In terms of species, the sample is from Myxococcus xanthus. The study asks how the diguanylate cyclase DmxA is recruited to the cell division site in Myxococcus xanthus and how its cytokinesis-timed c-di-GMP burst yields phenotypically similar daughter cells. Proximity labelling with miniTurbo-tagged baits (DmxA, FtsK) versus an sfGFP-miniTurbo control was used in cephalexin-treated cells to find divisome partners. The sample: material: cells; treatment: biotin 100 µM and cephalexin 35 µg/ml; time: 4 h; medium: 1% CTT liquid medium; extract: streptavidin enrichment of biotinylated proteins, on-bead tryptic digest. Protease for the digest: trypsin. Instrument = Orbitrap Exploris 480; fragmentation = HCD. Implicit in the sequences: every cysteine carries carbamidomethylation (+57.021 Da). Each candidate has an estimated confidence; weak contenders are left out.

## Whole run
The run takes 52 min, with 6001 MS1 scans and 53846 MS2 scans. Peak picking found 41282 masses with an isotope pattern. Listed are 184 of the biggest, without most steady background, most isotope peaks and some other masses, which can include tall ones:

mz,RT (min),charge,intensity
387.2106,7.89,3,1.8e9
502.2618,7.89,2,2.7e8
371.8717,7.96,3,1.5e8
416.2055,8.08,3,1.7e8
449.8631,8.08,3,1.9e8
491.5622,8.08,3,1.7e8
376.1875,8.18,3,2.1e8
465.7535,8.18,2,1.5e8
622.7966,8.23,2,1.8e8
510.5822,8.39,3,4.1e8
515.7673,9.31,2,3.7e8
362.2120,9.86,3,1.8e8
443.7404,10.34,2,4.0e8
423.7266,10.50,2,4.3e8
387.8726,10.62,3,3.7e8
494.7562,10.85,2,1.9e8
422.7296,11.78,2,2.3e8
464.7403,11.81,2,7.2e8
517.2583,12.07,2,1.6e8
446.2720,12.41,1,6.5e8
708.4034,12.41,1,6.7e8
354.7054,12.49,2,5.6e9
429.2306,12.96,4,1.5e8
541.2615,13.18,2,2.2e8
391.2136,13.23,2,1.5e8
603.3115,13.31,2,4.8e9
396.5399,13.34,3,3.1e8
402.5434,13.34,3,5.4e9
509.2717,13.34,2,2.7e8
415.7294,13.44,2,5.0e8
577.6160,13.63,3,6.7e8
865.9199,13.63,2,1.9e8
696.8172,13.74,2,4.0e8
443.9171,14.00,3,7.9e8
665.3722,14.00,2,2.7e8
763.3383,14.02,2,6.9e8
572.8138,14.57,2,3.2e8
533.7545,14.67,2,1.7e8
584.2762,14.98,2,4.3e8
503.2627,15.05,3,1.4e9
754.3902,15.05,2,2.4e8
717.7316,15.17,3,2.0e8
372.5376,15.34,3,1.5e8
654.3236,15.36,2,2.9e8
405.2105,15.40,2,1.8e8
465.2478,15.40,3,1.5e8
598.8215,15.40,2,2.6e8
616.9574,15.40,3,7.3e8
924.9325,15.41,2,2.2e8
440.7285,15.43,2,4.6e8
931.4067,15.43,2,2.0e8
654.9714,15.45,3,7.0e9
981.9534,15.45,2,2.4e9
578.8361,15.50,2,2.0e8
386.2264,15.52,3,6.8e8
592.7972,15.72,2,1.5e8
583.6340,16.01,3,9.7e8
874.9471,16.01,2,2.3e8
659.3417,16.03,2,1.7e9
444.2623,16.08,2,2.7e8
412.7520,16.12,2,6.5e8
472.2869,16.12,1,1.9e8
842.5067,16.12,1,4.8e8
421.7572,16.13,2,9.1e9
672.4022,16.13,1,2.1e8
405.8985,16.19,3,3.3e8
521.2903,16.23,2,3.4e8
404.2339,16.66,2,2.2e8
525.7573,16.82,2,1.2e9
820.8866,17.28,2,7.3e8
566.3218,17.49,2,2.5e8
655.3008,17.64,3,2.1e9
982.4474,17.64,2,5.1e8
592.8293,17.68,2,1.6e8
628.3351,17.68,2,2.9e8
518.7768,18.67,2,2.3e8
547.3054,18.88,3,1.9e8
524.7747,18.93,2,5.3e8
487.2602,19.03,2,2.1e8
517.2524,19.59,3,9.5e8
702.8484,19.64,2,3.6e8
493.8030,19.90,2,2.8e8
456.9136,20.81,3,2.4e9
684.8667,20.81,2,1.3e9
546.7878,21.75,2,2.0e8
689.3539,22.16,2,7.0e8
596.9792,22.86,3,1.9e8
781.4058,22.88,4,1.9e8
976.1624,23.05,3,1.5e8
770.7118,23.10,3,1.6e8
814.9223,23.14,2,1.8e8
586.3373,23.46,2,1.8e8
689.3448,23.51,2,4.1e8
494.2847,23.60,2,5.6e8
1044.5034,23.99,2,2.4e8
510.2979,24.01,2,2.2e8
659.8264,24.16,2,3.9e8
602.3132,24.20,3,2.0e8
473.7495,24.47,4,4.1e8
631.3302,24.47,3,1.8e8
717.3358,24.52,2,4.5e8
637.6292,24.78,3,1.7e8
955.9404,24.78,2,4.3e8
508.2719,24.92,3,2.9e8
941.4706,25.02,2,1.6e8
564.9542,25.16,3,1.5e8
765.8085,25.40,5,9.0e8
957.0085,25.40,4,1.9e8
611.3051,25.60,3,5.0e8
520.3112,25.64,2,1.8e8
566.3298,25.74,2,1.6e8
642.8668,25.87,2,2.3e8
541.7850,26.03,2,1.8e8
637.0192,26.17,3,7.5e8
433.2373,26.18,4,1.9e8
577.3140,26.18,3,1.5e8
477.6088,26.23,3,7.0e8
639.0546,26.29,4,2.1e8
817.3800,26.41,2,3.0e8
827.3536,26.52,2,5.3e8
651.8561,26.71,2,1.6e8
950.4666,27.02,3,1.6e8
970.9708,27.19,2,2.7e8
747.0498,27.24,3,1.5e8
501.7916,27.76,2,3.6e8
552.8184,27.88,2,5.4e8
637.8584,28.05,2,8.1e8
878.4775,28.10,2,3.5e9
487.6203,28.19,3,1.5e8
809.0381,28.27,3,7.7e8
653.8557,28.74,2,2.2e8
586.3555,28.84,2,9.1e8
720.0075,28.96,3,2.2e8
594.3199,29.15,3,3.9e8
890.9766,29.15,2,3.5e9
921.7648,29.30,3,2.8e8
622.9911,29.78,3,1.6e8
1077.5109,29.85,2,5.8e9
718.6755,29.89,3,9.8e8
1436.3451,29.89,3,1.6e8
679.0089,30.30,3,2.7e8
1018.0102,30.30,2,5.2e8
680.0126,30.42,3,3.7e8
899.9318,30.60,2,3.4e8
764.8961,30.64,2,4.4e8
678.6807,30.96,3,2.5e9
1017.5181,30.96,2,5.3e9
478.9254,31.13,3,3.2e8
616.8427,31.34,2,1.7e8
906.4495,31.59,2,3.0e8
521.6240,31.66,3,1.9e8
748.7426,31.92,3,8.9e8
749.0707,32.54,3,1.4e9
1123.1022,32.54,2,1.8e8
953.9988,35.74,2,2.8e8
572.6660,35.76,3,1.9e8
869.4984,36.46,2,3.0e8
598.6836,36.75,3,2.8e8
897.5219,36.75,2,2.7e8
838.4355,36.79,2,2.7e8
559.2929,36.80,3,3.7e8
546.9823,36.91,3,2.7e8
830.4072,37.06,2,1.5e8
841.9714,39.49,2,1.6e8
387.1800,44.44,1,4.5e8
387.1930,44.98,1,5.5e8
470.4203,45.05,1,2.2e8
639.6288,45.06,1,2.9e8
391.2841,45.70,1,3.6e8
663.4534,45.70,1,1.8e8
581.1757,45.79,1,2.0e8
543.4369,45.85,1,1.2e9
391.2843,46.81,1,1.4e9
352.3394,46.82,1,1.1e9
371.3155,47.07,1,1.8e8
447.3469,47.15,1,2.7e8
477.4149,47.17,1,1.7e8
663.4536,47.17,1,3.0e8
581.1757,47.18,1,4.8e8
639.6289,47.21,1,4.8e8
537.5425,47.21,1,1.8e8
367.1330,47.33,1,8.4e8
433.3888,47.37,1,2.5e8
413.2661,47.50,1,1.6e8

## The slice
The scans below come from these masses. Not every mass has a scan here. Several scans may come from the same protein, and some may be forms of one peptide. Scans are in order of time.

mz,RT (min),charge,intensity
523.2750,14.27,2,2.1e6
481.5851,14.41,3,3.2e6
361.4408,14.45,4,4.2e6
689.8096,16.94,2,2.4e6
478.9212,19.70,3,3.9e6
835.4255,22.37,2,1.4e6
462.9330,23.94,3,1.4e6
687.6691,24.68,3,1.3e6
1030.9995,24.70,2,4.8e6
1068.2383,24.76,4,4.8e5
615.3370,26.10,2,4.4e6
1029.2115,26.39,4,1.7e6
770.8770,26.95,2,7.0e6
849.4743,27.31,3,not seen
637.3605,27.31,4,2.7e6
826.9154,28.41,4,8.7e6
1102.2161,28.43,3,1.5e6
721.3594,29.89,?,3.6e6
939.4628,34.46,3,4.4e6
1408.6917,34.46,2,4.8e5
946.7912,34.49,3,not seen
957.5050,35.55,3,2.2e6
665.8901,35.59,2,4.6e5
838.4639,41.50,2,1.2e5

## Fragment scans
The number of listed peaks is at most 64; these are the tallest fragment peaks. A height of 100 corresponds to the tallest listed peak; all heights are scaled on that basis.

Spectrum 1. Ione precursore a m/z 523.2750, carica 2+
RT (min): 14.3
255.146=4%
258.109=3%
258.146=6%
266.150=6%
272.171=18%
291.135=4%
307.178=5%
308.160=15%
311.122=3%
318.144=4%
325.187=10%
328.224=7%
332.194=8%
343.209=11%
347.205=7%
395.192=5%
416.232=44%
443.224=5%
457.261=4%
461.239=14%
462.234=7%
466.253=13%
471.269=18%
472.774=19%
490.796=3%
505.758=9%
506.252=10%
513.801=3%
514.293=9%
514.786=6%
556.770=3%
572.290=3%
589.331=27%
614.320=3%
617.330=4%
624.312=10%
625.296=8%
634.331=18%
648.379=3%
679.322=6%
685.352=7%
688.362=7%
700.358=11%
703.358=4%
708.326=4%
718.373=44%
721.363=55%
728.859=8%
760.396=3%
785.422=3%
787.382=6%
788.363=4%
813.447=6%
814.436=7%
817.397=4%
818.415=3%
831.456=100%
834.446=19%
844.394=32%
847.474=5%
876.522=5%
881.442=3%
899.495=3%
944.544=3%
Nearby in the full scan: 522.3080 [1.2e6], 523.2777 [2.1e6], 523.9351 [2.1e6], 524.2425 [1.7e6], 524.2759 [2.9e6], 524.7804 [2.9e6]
Top hit: NPLSYQAPR, probability 0.99
Protein: TonB-dependent transporter Oar (oar, P38370)
Peak identities: y2-NH3 at 255.146, y2 at 272.171, b3-H2O at 307.178, b3-NH3 at 308.160, b3 at 325.187, y3 at 343.209, b4-NH3 at 395.192, int(PLSY) at 461.239, y8^2 at 466.253, y4 at 471.269, y5 at 634.331, y6-H2O at 703.358, y6 at 721.363, y7 at 834.446
Likely interfering peptide: SLGYYNATR (2+, m/z 522.76): b3 at 258.146, y3 at 347.205, y5 at 624.312, y7 at 844.394

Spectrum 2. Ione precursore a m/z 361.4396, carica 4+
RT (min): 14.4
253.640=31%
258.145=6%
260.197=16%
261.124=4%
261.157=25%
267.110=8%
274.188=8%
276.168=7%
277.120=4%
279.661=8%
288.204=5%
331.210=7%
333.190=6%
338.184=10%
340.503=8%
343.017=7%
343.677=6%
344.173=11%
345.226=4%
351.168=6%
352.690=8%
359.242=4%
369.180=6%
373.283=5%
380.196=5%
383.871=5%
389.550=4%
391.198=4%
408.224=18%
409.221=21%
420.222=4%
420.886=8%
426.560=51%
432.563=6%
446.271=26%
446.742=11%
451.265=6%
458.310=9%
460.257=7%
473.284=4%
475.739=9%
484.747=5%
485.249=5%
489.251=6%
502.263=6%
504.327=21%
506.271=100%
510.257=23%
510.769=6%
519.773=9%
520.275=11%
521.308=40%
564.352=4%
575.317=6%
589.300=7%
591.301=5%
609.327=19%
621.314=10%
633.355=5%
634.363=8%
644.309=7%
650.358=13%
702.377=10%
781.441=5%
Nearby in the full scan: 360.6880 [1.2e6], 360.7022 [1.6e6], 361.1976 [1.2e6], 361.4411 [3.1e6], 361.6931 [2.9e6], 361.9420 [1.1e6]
Top hit: FEKEQFKPYAR, probability 0.99
Protein: TonB-dependent transporter Oar (oar, P38370)
Peak identities: y4^2 at 253.640, b2 at 277.120, y9^3 at 389.550, y3 at 409.221, y10^3 at 432.563, y7-NH3^2 at 446.742, int(KPYA) at 460.257, y4-NH3 at 489.251, y4 at 506.271, y8-H2O^2 at 510.769, y8^2 at 519.773, y8^2 isotope at 520.275, y9-NH3^2 at 575.317, y5 at 634.363, b5-H2O at 644.309, y6 at 781.441
Likely interfering peptide: LEHLEDAVR (3+, m/z 361.19): y2 at 274.188, y3 at 345.226, b3 at 380.196, y5 at 589.300, y6 at 702.377

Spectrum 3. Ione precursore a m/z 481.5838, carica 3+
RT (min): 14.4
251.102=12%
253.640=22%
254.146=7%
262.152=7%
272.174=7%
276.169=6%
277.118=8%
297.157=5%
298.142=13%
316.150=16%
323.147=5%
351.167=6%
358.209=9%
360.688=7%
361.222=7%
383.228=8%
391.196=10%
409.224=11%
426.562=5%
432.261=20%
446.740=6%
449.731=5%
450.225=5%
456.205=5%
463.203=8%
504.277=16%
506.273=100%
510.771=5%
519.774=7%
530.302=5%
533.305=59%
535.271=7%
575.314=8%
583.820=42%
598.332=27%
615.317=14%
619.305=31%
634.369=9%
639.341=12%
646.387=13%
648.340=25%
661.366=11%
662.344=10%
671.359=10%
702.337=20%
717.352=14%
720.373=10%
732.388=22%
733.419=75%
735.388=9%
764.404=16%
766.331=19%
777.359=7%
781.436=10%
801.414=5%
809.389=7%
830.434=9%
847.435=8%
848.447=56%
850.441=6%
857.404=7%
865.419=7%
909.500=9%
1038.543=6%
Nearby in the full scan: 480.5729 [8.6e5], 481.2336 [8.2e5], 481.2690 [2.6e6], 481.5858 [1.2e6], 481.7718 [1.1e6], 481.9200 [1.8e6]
The same neutral mass as scan 2, in a different charge state and at about the same time. Recurring here: that scan's b2, y3, y4, y4^2, y5, y6 and y8^2.
Top hit: FEKEQFKPYAR, probability 0.99
Protein: TonB-dependent transporter Oar (oar, P38370)
Peak identities: y4^2 at 253.640, b2 at 277.118, b5-NH3^2 at 323.147, y3 at 409.224, y7-NH3^2 at 446.740, y4 at 506.273, y8-H2O^2 at 510.771, y8^2 at 519.774, y9-NH3^2 at 575.314, y9^2 at 583.820, y5 at 634.369, y10-H2O^2 at 639.341, y10^2 at 648.340, y6-NH3 at 764.404, y6 at 781.436, b6 at 809.389, y7 at 909.500, y8 at 1038.543
Likely interfering peptide: IDSLTAVSR (2+, m/z 481.27): y2 at 262.152, b3 at 316.150, y3 at 361.222, y5 at 533.305, y6 at 646.387, y7 at 733.419, y8 at 848.447

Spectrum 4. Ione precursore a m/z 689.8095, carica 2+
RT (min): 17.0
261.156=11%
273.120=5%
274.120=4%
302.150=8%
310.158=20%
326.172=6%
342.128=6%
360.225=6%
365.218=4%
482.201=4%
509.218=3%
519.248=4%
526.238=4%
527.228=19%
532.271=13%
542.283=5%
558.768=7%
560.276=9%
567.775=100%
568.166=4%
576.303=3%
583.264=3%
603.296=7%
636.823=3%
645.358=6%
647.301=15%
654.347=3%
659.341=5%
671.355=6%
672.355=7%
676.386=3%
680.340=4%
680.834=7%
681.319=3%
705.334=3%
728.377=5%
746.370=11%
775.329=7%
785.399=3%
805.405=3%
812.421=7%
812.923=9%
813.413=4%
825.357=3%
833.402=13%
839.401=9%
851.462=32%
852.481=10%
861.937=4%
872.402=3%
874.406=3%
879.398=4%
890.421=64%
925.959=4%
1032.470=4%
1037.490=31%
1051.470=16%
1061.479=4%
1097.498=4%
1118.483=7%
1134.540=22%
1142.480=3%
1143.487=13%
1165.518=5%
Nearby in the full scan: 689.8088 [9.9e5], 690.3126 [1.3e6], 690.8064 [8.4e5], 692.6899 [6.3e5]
Top hit: DEPFGSVDGDVNK, probability 0.99
Protein: TonB-dependent transporter Oar (oar, P38370)
Peak identities: y2 at 261.156, int(PFG) at 302.150, b3 at 342.128, y3 at 360.225, y10^2 at 519.248, y5 at 532.271, y11-H2O^2 at 558.768, y11^2 at 567.775, y6 at 647.301, y7 at 746.370, y8 at 833.402, y9-H2O at 872.402, y9 at 890.421, y10 at 1037.490, y11 at 1134.540

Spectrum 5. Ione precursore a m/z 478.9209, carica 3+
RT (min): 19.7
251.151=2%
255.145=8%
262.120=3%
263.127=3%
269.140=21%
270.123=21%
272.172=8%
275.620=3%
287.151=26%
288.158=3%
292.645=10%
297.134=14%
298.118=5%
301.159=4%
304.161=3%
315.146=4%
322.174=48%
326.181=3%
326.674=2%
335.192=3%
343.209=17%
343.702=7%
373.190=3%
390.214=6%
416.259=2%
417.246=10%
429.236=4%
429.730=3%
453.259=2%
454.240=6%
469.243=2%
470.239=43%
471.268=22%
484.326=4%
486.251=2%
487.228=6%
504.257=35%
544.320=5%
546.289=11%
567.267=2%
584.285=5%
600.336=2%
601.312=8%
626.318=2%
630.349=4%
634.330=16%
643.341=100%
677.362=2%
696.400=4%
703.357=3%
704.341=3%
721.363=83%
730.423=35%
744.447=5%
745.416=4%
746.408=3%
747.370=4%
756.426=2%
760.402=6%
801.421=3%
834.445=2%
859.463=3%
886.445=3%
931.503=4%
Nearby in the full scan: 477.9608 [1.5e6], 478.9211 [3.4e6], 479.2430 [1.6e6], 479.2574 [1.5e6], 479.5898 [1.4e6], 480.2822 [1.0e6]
Against scan 1, this peptide measures about 389.21 Da heavier. Shared peaks include that scan's y2, y3, y4, y5, y6 and y7.
Top hit: NFKNPLSYQAPR, probability 0.99
Protein: TonB-dependent transporter Oar (oar, P38370)
Peak identities: y2-NH3 at 255.145, b2 at 262.120, y2 at 272.172, b5-NH3^2 at 292.645, b5^2 at 301.159, y3-NH3 at 326.181, y3 at 343.209, b3-NH3 at 373.190, b3 at 390.214, y4-H2O at 453.259, y4-NH3 at 454.240, y4 at 471.268, b4-H2O at 486.251, b4-NH3 at 487.228, b4 at 504.257, b5-NH3 at 584.285, b5 at 601.312, y5 at 634.330, y6-H2O at 703.357, y6-NH3 at 704.341, y6 at 721.363, b7 at 801.421, y7 at 834.445, y8 at 931.503

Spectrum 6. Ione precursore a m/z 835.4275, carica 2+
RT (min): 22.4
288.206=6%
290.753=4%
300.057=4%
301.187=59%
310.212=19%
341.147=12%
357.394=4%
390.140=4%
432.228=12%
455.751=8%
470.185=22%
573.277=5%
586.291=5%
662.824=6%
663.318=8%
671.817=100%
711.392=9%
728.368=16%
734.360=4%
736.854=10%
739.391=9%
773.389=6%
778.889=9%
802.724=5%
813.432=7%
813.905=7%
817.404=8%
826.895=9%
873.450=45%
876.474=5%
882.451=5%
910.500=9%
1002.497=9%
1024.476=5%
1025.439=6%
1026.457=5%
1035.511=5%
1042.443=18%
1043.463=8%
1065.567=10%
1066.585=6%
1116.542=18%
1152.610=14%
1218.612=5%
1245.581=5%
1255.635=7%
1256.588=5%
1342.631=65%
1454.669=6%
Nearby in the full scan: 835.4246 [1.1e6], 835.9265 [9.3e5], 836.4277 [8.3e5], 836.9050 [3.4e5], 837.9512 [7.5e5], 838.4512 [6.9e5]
Top hit: ITIPENEPGSSIMPGK, probability 0.99
Protein: Fumarate hydratase class II (fumC, P95331)
Peak identities: y3 at 301.187, b3-H2O at 310.212, int(PEN) at 341.147, y4 at 432.228, int(PENE) at 470.185, y13-H2O^2 at 662.824, y13^2 at 671.817, y14^2 at 728.368, y15^2 at 778.889, y9 at 873.450, y10 at 1002.497, y11 at 1116.542, y12 at 1245.581, y13 at 1342.631

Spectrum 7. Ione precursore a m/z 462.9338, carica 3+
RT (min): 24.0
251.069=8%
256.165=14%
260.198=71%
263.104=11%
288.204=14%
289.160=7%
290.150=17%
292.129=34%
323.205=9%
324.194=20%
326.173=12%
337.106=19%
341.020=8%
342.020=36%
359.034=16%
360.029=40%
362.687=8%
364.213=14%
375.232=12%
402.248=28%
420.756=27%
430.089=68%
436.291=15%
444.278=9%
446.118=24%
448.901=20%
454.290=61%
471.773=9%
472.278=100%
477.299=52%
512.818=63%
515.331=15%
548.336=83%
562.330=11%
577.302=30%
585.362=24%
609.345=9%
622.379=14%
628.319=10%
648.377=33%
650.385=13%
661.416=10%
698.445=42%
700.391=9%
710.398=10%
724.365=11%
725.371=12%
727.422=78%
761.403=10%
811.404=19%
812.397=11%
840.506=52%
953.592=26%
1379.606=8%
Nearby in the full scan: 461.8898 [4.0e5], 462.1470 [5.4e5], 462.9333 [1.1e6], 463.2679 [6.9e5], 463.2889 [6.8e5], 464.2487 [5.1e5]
Top hit: SGFAALIGRPNVGK, probability 0.90
Protein: GTPase Era (era, Q1D5X6)
Peak identities: int(AAL) at 256.165, int(FAA) at 290.150, b3 at 292.129, y7^2 at 364.213, y8^2 at 420.756, y9^2 at 477.299, y10^2 at 512.818, y11^2 at 548.336, y13^2 at 650.385, y7-NH3 at 710.398, y7 at 727.422, y8 at 840.506, y9 at 953.592

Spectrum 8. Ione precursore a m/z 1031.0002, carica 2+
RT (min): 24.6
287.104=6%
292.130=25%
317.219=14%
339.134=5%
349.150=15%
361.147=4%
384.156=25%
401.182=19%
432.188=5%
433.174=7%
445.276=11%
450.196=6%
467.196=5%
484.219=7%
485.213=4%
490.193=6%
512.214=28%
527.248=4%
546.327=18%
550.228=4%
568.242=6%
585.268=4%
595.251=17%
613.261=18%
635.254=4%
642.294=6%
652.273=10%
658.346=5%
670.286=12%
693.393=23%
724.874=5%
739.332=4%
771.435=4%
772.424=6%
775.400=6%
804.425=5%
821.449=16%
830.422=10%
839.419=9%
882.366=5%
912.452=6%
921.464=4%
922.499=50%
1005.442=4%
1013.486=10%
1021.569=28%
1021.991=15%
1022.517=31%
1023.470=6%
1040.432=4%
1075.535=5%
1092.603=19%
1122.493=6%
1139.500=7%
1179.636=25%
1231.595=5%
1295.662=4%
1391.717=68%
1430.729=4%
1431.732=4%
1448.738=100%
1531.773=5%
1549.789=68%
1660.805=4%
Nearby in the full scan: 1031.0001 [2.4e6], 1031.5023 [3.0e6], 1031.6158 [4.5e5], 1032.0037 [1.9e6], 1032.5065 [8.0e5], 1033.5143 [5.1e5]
Top hit: YGYQTGPDSAVTQFTQVAK, probability 0.99
Protein: TonB-dependent transporter Oar (oar, P38370)
Peak identities: int(YQ) at 292.130, y3 at 317.219, int(GYQ) at 349.150, b3 at 384.156, y4 at 445.276, int(GYQT) at 450.196, a4 at 484.219, b4 at 512.214, y5 at 546.327, a5 at 585.268, b5-H2O at 595.251, b5 at 613.261, b6-H2O at 652.273, b6 at 670.286, y6 at 693.393, y14^2 at 724.874, y15^2 at 775.400, y7-NH3 at 804.425, y7 at 821.449, y16-H2O^2 at 830.422, y16^2 at 839.419, b8 at 882.366, y17-NH3^2 at 912.452, y8 at 922.499, y9 at 1021.569, prec-H2O^2 at 1021.991, b10 at 1040.432, y10 at 1092.603, b11 at 1139.500, y11 at 1179.636, y13 at 1391.717, y14-H2O at 1430.729, y14-H2O isotope at 1431.732, y14 at 1448.738, y15-H2O at 1531.773, y15 at 1549.789, y16-NH3 at 1660.805

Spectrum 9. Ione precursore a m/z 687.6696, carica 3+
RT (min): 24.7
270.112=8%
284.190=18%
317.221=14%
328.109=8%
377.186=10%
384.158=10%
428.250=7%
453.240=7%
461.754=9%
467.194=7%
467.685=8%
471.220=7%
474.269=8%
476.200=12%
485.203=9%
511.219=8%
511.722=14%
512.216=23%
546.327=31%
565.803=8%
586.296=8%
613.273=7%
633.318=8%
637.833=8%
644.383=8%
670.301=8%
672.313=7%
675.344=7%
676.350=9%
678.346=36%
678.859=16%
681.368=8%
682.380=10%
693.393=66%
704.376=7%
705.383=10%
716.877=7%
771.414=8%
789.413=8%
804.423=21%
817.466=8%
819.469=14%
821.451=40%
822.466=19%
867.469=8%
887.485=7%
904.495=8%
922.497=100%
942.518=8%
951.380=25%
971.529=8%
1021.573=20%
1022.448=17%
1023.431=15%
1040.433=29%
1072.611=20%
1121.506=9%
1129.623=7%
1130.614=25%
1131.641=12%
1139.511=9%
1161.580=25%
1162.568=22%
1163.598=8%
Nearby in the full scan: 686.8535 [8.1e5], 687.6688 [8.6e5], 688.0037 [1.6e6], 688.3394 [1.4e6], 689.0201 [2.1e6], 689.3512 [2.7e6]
The same neutral mass as scan 8, in a different charge state and at about the same time. Recurring here: scan 8's b10, b11, y3, y5, y6, y7, y8 and y9.
Top hit: YGYQTGPDSAVTQFTQVAK, probability 0.99
Protein: TonB-dependent transporter Oar (oar, P38370)
Peak identities: int(GPD) at 270.112, y3 at 317.221, int(TQF) at 377.186, b3 at 384.158, y4-NH3 at 428.250, y8-NH3^2 at 453.240, y8^2 at 461.754, b4 at 512.216, y5 at 546.327, b5 at 613.273, y18^3 at 633.318, y6 at 693.393, y7-NH3 at 804.423, y7 at 821.451, y8-H2O at 904.495, y8 at 922.497, b9-H2O at 951.380, y9 at 1021.573, b10 at 1040.433, b11-H2O at 1121.506, b11 at 1139.511

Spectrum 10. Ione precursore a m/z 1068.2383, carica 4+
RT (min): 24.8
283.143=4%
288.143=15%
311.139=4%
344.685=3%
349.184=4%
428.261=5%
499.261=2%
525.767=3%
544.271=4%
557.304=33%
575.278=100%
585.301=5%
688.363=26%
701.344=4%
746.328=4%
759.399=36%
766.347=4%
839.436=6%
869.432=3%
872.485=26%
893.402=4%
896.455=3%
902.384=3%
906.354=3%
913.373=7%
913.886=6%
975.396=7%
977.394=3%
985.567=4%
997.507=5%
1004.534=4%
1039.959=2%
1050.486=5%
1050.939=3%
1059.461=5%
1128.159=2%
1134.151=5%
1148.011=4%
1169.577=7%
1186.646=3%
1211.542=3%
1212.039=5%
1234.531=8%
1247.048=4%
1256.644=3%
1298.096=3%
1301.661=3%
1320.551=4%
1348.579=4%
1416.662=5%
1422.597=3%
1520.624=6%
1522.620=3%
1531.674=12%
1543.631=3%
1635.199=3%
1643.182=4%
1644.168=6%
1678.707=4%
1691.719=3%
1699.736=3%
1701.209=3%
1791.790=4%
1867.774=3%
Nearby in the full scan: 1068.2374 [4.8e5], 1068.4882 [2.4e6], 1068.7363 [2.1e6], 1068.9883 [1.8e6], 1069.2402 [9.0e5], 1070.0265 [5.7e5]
Top hit: RSLAEPGQGTATSCDPSSFESQQATCNTDSNLLAIPESSR, probability 0.99
Protein: TonB-dependent transporter Oar (oar, P38370)
Peak identities: y5^2 at 288.143, y6^2 at 344.685, y3 at 349.184, b4 at 428.261, b10^2 at 499.261, b11-H2O^2 at 525.767, b5 at 557.304, y5 at 575.278, b12^2 at 585.301, y6 at 688.363, y7 at 759.399, b15^2 at 766.347, b8 at 839.436, y8 at 872.485, b18-NH3^2 at 893.402, b9 at 896.455, y9 at 985.567, b10 at 997.507, b20^2 at 1039.959, b12 at 1169.577, y11 at 1186.646, b23^2 at 1211.542, b23^2 isotope at 1212.039, b24^2 at 1247.048, y12 at 1301.661, b14 at 1416.662, b15 at 1531.674, b31^2 at 1643.182, b32^2 at 1699.736, b34^2 at 1791.790

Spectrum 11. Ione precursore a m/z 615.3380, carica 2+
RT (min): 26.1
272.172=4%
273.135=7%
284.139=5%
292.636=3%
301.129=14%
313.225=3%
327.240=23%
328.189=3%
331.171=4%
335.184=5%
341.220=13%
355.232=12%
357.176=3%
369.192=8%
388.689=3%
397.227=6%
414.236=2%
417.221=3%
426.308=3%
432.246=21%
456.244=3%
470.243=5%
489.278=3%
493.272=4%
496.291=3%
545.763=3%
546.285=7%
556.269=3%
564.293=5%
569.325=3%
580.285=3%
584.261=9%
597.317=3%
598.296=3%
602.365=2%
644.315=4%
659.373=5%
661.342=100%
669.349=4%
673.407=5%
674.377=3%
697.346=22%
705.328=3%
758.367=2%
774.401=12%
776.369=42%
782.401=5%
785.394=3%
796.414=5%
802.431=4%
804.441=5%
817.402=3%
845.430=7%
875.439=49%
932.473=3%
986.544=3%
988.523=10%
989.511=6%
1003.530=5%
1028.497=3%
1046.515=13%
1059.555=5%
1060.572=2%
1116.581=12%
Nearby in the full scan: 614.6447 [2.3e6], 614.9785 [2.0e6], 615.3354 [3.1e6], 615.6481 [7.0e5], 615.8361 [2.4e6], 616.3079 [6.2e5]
Top hit: IGAIVDPFANGR, probability 0.99
Protein: TonB-dependent transporter Oar (oar, P38370)
Peak identities: a4 at 327.240, int(IVD) at 328.189, y6^2 at 331.171, int(GAIV) at 341.220, b4 at 355.232, y7^2 at 388.689, y4 at 417.221, y5 at 564.293, b6 at 569.325, y6-NH3 at 644.315, y6 at 661.342, y7-H2O at 758.367, y7 at 776.369, y8 at 875.439, y9 at 988.523, y10 at 1059.555, y11 at 1116.581
Likely interfering peptide: HYPWLVGGSADLNPSTK (3+, m/z 614.64): b2 at 301.129, y4 at 432.246, y5 at 546.285, b4 at 584.261, y6 at 659.373, b5 at 697.346, y7 at 774.401, b6 at 796.414, y9 at 932.473, y11 at 1046.515

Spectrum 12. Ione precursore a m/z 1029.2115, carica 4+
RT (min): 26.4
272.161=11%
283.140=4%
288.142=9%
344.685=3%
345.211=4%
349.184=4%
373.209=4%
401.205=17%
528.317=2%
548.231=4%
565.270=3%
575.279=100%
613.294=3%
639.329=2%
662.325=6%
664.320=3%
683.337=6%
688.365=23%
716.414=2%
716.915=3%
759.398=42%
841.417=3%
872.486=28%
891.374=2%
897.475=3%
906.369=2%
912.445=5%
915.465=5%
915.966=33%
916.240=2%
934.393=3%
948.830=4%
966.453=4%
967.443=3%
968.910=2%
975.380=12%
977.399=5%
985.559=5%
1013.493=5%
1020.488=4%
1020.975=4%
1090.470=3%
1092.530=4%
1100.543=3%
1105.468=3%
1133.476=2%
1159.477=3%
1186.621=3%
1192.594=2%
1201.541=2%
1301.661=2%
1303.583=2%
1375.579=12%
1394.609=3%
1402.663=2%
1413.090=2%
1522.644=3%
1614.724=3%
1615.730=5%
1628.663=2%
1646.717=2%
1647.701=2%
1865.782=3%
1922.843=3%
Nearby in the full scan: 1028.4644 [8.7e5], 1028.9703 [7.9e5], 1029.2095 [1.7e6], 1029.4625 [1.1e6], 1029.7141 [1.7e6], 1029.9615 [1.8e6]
Compared with scan 10, this peptide measures about 156.11 Da lighter. Shared peaks include scan 10's y5, y5^2, y6, y6^2, y7, y8, y9 and y12. Moved by the same mass: that scan's b4 to 272.161 (b3 here), b5 to 401.205 (b4 here), b8 to 683.337 (b7 here), b10 to 841.417 (b9 here), b12 to 1013.493 (b11 here).
Top hit: SLAEPGQGTATSCDPSSFESQQATCNTDSNLLAIPESSR, probability 0.90
Protein: TonB-dependent transporter Oar (oar, P38370)
Peak identities: b3 at 272.161, int(PGQ) at 283.140, y5^2 at 288.142, y6^2 at 344.685, y3 at 349.184, a4 at 373.209, b4 at 401.205, y5 at 575.279, b7 at 683.337, y6 at 688.365, y7 at 759.398, b9 at 841.417, y8 at 872.486, b10 at 912.445, y9 at 985.559, b11 at 1013.493, y12 at 1301.661, b14 at 1375.579, b17 at 1646.717

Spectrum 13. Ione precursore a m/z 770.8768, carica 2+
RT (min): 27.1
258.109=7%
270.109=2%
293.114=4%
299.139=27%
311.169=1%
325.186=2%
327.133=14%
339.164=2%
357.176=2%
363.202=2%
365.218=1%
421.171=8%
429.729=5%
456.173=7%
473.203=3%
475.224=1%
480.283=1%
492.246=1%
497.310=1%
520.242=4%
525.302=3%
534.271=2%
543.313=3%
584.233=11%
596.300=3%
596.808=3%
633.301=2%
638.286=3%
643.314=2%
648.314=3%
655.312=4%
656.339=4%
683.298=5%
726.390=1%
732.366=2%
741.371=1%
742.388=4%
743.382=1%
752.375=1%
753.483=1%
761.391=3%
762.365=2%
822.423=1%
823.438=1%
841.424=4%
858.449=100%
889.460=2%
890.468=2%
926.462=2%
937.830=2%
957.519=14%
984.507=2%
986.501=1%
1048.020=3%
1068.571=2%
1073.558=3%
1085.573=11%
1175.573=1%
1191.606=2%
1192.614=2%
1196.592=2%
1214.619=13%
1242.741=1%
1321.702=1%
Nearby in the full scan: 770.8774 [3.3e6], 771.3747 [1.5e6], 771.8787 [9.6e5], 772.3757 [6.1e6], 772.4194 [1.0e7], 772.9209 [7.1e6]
Top hit: YYEQVPLNLMDR, probability 0.99
Protein: TonB-dependent transporter Oar (oar, P38370)
Peak identities: int(EQ) at 258.109, int(YE) at 293.114, a2 at 299.139, int(QVP) at 325.186, b2 at 327.133, int(EQV-H2O) at 339.164, int(EQV) at 357.176, int(YEQ) at 421.171, y7^2 at 429.729, b3 at 456.173, int(YEQV) at 520.242, y4 at 534.271, b4 at 584.233, y5 at 648.314, a5 at 655.312, b5 at 683.298, y6-H2O at 743.382, y6 at 761.391, prec-NH3^2 at 762.365, y7-NH3 at 841.424, y7 at 858.449, y8 at 957.519, y9 at 1085.573, y10-H2O at 1196.592, y10 at 1214.619

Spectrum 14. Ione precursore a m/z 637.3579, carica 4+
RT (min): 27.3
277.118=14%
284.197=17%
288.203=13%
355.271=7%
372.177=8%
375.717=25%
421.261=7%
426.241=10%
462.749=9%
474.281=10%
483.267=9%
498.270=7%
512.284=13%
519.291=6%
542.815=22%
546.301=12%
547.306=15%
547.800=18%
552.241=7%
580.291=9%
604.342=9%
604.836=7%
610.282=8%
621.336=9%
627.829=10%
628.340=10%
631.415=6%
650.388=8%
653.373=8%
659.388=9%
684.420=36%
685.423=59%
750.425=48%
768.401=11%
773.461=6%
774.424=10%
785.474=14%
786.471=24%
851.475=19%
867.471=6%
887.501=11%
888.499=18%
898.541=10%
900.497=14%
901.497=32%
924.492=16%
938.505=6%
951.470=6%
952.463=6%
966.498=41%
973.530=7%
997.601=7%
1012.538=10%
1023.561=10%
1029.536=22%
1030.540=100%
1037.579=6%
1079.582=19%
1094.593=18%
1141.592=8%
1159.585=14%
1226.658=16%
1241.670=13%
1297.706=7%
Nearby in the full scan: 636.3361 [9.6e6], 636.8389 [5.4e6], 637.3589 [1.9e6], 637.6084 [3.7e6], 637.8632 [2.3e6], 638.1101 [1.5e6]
Top hit: ILGVVTRPEGQVAFIDTPGIHQAK, probability 0.90
Protein: GTPase Era (era, Q1D5X6)
Peak identities: b3 at 284.197, y7^2 at 375.717, y8^2 at 426.241, y4 at 483.267, y6 at 653.373, y7 at 750.425, y8 at 851.475, y9 at 966.498, b20-H2O^2 at 1023.561, y10 at 1079.582, y11 at 1226.658
Likely interfering peptide: LEEDTPLWLR (2+, m/z 636.34): y2 at 288.203, b3 at 372.177, y3 at 474.281, y5 at 684.420, y7 at 900.497, y8 at 1029.536

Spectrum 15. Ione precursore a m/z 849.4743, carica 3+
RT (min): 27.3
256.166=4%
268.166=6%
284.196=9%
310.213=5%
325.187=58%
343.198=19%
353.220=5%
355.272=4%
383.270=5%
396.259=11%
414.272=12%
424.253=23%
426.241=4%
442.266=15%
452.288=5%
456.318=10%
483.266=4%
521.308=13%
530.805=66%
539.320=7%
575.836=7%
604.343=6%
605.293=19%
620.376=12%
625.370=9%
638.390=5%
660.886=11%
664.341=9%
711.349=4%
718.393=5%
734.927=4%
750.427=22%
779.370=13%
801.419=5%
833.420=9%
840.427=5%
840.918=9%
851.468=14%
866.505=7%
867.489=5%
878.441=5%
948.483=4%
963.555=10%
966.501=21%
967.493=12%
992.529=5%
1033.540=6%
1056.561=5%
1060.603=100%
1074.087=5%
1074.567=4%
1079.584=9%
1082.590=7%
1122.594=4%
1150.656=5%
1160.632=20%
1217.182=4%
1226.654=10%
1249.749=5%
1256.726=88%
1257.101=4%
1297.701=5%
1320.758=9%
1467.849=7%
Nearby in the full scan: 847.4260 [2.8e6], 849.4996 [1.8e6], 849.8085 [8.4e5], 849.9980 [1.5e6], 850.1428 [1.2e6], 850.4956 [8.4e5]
Same neutral mass as scan 14, in a different charge state and at about the same time. The peaks in common include scan 14's b3, y4, y7, y8, y8^2, y9, y10 and y11.
Top hit: ILGVVTRPEGQVAFIDTPGIHQAK, probability 0.99
Protein: GTPase Era (era, Q1D5X6)
Peak identities: int(GVV) at 256.166, int(PGI) at 268.166, b3 at 284.196, a4 at 355.272, b4 at 383.270, y8^2 at 426.241, y4 at 483.266, b11^2 at 575.836, b12^2 at 625.370, b13^2 at 660.886, y7 at 750.427, y8 at 851.468, y9-H2O at 948.483, y9 at 966.501, y10 at 1079.584, y20^2 at 1082.590, b11 at 1150.656, y22^2 at 1160.632, y23^2 at 1217.182, y11 at 1226.654, b12 at 1249.749, y12 at 1297.701, b13 at 1320.758, b14 at 1467.849

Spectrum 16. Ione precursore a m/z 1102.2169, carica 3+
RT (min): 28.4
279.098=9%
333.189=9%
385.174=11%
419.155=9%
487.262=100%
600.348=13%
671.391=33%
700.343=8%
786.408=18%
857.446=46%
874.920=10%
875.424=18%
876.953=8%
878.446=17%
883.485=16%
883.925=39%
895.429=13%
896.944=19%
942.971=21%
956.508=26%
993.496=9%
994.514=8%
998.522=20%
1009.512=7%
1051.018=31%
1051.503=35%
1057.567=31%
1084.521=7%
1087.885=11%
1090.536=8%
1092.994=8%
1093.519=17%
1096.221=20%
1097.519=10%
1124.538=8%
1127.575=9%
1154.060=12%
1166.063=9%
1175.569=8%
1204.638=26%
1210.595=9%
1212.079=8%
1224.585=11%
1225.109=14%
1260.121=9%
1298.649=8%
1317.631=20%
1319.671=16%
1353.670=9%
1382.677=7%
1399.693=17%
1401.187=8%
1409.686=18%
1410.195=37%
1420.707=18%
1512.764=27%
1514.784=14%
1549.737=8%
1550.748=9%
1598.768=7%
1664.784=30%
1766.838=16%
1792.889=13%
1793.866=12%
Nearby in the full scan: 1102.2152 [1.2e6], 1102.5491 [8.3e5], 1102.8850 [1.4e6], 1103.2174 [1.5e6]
Top hit: TLNALRVDDEGNTIKDETDFTVADAIPGSAR, probability 0.99
Protein: TonB-dependent transporter Oar (oar, P38370)
Peak identities: y3 at 333.189, y5 at 487.262, y6 at 600.348, y7 at 671.391, b13^2 at 700.343, y8 at 786.408, y9 at 857.446, b16^2 at 878.446, b8 at 883.485, y17^2 at 896.944, b17^2 at 942.971, y10 at 956.508, b18^2 at 993.496, b9 at 998.522, b19^2 at 1051.018, y11 at 1057.567, prec-H2O^3 at 1096.221, b20^2 at 1124.538, b10 at 1127.575, y22^2 at 1154.060, b21-H2O^2 at 1166.063, y12 at 1204.638, b22^2 at 1224.585, b23^2 at 1260.121, b12 at 1298.649, b24^2 at 1317.631, y13 at 1319.671, b13-NH3 at 1382.677, b13 at 1399.693, b26-NH3^2 at 1401.187, b26^2 at 1409.686, b26^2 isotope at 1410.195, y14 at 1420.707, b14 at 1512.764, y15 at 1549.737, y15 isotope at 1550.748, y16 at 1664.784, y17 at 1792.889

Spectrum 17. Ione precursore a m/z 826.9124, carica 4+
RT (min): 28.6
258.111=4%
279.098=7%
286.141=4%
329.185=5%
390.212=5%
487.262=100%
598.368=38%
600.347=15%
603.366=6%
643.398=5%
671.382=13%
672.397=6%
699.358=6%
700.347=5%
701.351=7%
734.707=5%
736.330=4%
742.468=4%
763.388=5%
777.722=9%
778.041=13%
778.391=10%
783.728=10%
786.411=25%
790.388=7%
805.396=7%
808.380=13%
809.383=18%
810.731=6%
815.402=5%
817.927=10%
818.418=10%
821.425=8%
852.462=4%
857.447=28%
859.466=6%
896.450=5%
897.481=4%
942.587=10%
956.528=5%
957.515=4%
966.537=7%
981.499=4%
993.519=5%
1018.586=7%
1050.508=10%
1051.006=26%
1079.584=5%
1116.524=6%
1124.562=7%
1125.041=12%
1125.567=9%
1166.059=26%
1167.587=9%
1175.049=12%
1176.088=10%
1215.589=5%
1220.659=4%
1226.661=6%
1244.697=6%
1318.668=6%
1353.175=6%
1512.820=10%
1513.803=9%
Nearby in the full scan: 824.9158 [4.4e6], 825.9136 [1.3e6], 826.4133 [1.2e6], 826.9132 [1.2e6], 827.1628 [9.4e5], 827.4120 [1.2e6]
The same neutral mass as scan 16, in a different charge state and at about the same time. Recurring here: scan 16's b19^2, b20^2, y5, y6, y7, y8, y9 and y10.
Top hit: TLNALRVDDEGNTIKDETDFTVADAIPGSAR, probability 0.90
Protein: TonB-dependent transporter Oar (oar, P38370)
Peak identities: int(VAD) at 286.141, b3 at 329.185, y4 at 390.212, y5 at 487.262, y6 at 600.347, y7 at 671.382, b13^2 at 700.347, y8 at 786.411, y9 at 857.447, y10 at 956.528, b9-NH3 at 981.499, b19^2 at 1051.006, b20^2 at 1124.562, b21-H2O^2 at 1166.059, b11-NH3 at 1167.587, b21^2 at 1175.049, b22-H2O^2 at 1215.589, b25^2 at 1353.175

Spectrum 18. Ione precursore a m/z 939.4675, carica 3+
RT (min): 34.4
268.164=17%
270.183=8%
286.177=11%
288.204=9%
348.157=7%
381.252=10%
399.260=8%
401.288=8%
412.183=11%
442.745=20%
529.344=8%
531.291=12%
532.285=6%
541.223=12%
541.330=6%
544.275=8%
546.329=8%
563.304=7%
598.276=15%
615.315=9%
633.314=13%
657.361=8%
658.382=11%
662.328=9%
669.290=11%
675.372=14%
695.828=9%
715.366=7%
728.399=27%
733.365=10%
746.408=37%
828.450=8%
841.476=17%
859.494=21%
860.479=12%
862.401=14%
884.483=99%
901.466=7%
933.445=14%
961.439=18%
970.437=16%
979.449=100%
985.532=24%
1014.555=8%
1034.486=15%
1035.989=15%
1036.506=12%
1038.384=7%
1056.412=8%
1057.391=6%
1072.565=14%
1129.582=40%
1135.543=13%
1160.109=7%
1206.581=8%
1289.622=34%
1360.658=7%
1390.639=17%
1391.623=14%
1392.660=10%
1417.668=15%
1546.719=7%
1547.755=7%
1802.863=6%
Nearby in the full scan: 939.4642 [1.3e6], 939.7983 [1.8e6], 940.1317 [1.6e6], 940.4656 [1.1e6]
Top hit: ALTLFEALPEGQEGACGSTPEEQLLR, probability 0.99
Protein: a variant or close relative of TonB-dependent transporter Oar (oar, P38370)
Peak identities: b3-H2O at 268.164, b3 at 286.177, y2 at 288.204, int(FEA) at 348.157, b4-H2O at 381.252, b4 at 399.260, y3 at 401.288, int(PEGQ) at 412.183, y7^2 at 442.745, y4 at 529.344, int(PEGQE) at 541.223, b5 at 546.329, b6-H2O at 657.361, y5 at 658.382, b6 at 675.372, b7-H2O at 728.399, b7 at 746.408, b8-H2O at 841.476, b8 at 859.494, y7 at 884.483, y18-H2O^2 at 970.437, y18^2 at 979.449, y8 at 985.532, y19^2 at 1035.989, y9 at 1072.565, y10 at 1129.582, y11 at 1289.622, y12 at 1360.658, y13 at 1417.668, y14 at 1546.719
Likely interfering peptide: VAVVTAGTSDIPVAEEAATTAEAMGAEVR (3+, m/z 939.47): b3 at 270.183, y5 at 531.291, y6 at 662.328, y7 at 733.365, b10 at 901.466, y9 at 933.445, y11 at 1135.543, y12 at 1206.581, y18 at 1802.863

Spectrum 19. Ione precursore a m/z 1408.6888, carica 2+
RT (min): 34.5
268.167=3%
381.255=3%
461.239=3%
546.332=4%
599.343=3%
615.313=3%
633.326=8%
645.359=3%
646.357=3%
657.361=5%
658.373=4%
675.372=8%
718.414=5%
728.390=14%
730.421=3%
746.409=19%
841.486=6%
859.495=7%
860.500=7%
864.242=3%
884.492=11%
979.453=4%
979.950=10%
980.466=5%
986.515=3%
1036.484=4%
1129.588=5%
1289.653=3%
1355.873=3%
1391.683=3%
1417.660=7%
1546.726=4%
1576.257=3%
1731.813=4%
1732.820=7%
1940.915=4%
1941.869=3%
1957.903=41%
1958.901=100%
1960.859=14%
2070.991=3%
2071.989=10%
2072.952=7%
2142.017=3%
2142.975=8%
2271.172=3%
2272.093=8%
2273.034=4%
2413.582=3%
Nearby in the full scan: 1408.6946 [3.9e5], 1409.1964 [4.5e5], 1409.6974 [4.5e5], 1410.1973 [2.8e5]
Same neutral mass as scan 18, at another charge and at about the same time. Shared peaks include scan 18's b6, b7, b8, y7, y10, y13, y14 and y18^2.
Top hit: ALTLFEALPEGQEGACGSTPEEQLLR, probability 0.90
Protein: a variant or close relative of TonB-dependent transporter Oar (oar, P38370)
Peak identities: b3-H2O at 268.167, b4-H2O at 381.255, int(LFEA) at 461.239, b5 at 546.332, b6-H2O at 657.361, b6 at 675.372, a7 at 718.414, b7-H2O at 728.390, b7 at 746.409, b8-H2O at 841.486, b8 at 859.495, b8 isotope at 860.500, y7 at 884.492, y18^2 at 979.453, y10 at 1129.588, y13 at 1417.660, y14 at 1546.726, y16 at 1731.813, y16 isotope at 1732.820, y18 at 1957.903, y19 at 2070.991, y20 at 2142.017

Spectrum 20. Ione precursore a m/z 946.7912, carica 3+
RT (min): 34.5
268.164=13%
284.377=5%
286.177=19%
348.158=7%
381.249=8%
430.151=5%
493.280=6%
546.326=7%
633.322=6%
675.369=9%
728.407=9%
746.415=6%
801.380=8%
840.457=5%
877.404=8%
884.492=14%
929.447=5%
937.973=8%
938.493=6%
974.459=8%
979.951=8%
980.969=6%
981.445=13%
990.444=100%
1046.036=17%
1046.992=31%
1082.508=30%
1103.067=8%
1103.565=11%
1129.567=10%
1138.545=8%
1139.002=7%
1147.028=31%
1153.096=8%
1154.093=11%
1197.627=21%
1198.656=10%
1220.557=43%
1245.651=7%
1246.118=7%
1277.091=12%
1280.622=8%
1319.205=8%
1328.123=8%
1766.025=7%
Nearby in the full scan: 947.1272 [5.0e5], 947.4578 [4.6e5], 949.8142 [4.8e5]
Top hit: ALTLFEALPEGQEGACGSTPEEQLLR with a sodium ion in place of a proton (+21.982 Da) (unlocalised), probability 0.40
Protein: a variant or close relative of TonB-dependent transporter Oar (oar, P38370), if the peptide is right
Peak identities: b3-H2O at 268.164, b3 at 286.177, int(FEA) at 348.158, b4-H2O at 381.249, b5 at 546.326, b6 at 675.369, b7-H2O at 728.407, b7 at 746.415, y16^2 at 877.404, y7 at 884.492, y18-H2O^2 at 981.445, y18^2 at 990.444, y19^2 at 1046.992, y20^2 at 1082.508, y10 at 1129.567, y21^2 at 1147.028, y22^2 at 1220.557, y23^2 at 1277.091

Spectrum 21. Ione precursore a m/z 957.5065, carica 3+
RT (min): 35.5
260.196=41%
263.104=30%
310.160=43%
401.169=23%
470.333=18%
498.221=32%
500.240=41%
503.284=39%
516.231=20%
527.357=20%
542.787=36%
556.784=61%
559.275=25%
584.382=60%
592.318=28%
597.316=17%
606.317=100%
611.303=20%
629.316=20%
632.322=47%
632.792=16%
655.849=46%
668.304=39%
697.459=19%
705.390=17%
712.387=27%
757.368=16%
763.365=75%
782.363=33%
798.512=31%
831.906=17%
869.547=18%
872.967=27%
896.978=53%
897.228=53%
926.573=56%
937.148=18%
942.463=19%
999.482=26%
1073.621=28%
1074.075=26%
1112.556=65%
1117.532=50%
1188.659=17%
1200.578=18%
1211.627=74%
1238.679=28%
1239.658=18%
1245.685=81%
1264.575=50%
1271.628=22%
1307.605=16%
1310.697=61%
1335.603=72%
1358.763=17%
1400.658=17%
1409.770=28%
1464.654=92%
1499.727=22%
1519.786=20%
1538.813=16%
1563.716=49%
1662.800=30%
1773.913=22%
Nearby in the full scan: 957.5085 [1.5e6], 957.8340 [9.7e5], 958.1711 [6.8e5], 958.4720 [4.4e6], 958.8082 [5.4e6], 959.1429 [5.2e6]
Top hit: EEGTVITGQNQLQNLGDFGATLGGPILK, probability 0.90
Protein: TonB-dependent transporter Oar (oar, P38370)
Peak identities: y2 at 260.196, y4 at 470.333, b5-H2O at 498.221, b5 at 516.231, y5 at 527.357, y6 at 584.382, b6-H2O at 611.303, b6 at 629.316, y7 at 697.459, y8 at 798.512, y9 at 869.547, y10 at 926.573, y11 at 1073.621, y12 at 1188.659, y13 at 1245.685, y14 at 1358.763

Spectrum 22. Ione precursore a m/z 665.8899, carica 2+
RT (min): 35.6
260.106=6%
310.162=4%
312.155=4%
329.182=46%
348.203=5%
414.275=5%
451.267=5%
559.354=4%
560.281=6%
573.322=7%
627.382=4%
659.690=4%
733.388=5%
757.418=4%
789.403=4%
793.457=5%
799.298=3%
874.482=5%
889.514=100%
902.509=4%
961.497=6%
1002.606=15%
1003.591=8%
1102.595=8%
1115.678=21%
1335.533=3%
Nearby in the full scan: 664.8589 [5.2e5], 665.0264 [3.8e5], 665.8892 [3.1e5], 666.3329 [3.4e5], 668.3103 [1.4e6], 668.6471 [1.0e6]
Top hit: SQLLPLIDLYR, probability 0.90
Protein: GTPase Era (era, Q1D5X6)
Peak identities: b3-NH3 at 312.155, b3 at 329.182, y3 at 451.267, y7 at 889.514, y8 at 1002.606, y9 at 1115.678

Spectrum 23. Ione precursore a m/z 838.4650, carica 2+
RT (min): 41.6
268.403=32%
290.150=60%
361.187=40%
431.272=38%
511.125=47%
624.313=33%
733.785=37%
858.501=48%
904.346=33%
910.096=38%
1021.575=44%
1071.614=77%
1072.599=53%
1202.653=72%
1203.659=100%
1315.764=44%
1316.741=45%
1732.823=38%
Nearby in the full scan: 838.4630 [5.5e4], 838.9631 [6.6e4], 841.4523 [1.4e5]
Top hit: AFAAIMNVSQLLLER, probability 0.90
Protein: GAF domain-containing protein (HNV28_24975, A0A7Y4ILZ2)
Peak identities: b3 at 290.150, b4 at 361.187, y7 at 858.501, y9 at 1071.614, y10 at 1202.653, y10 isotope at 1203.659

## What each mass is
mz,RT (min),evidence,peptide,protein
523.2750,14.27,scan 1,NPLSYQAPR,oar
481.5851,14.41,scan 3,FEKEQFKPYAR,oar
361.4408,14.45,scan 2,FEKEQFKPYAR,oar
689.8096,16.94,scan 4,DEPFGSVDGDVNK,oar
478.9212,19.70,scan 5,NFKNPLSYQAPR,oar
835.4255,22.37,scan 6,ITIPENEPGSSIMPGK,fumC
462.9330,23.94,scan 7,SGFAALIGRPNVGK,era
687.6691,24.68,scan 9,YGYQTGPDSAVTQFTQVAK,oar
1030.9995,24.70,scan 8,YGYQTGPDSAVTQFTQVAK,oar
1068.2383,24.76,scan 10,RSLAEPGQGTATSCDPSSFESQQATCNTDSNLLAIPESSR,oar
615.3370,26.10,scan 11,IGAIVDPFANGR,oar
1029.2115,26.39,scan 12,SLAEPGQGTATSCDPSSFESQQATCNTDSNLLAIPESSR,oar
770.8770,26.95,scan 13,YYEQVPLNLMDR,oar
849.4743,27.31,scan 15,ILGVVTRPEGQVAFIDTPGIHQAK,era
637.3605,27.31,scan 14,ILGVVTRPEGQVAFIDTPGIHQAK,era
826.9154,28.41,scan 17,TLNALRVDDEGNTIKDETDFTVADAIPGSAR,oar
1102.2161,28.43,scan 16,TLNALRVDDEGNTIKDETDFTVADAIPGSAR,oar
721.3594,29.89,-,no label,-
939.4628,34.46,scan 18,ALTLFEALPEGQEGACGSTPEEQLLR,a variant or close relative of oar
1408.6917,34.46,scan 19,ALTLFEALPEGQEGACGSTPEEQLLR,a variant or close relative of oar
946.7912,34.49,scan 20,"ALTLFEALPEGQEGACGSTPEEQLLR, carrying a sodium ion in place of a proton (+21.982 Da) at an undetermined site (only a guess)","a variant or close relative of oar, if the peptide is right"
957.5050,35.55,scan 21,EEGTVITGQNQLQNLGDFGATLGGPILK,oar
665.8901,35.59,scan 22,SQLLPLIDLYR,era
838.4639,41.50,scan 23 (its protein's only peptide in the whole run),AFAAIMNVSQLLLER,GAF domain-containing protein (A0A7Y4ILZ2) (rests on one peptide)

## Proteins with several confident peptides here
- Scans 1, 2, 3, 4, 5, 8, 9, 10, 11, 12, 13, 16, 17, 18, 19 and 21: 12 peptides of TonB-dependent transporter Oar (oar, P38370) or of its close relatives. Scan 20 may belong here too.
- Scans 7, 14, 15 and 22: 3 peptides of GTPase Era (era, Q1D5X6). These scans cover residues 9-22, 48-71 and 137-147 of its 314 residues.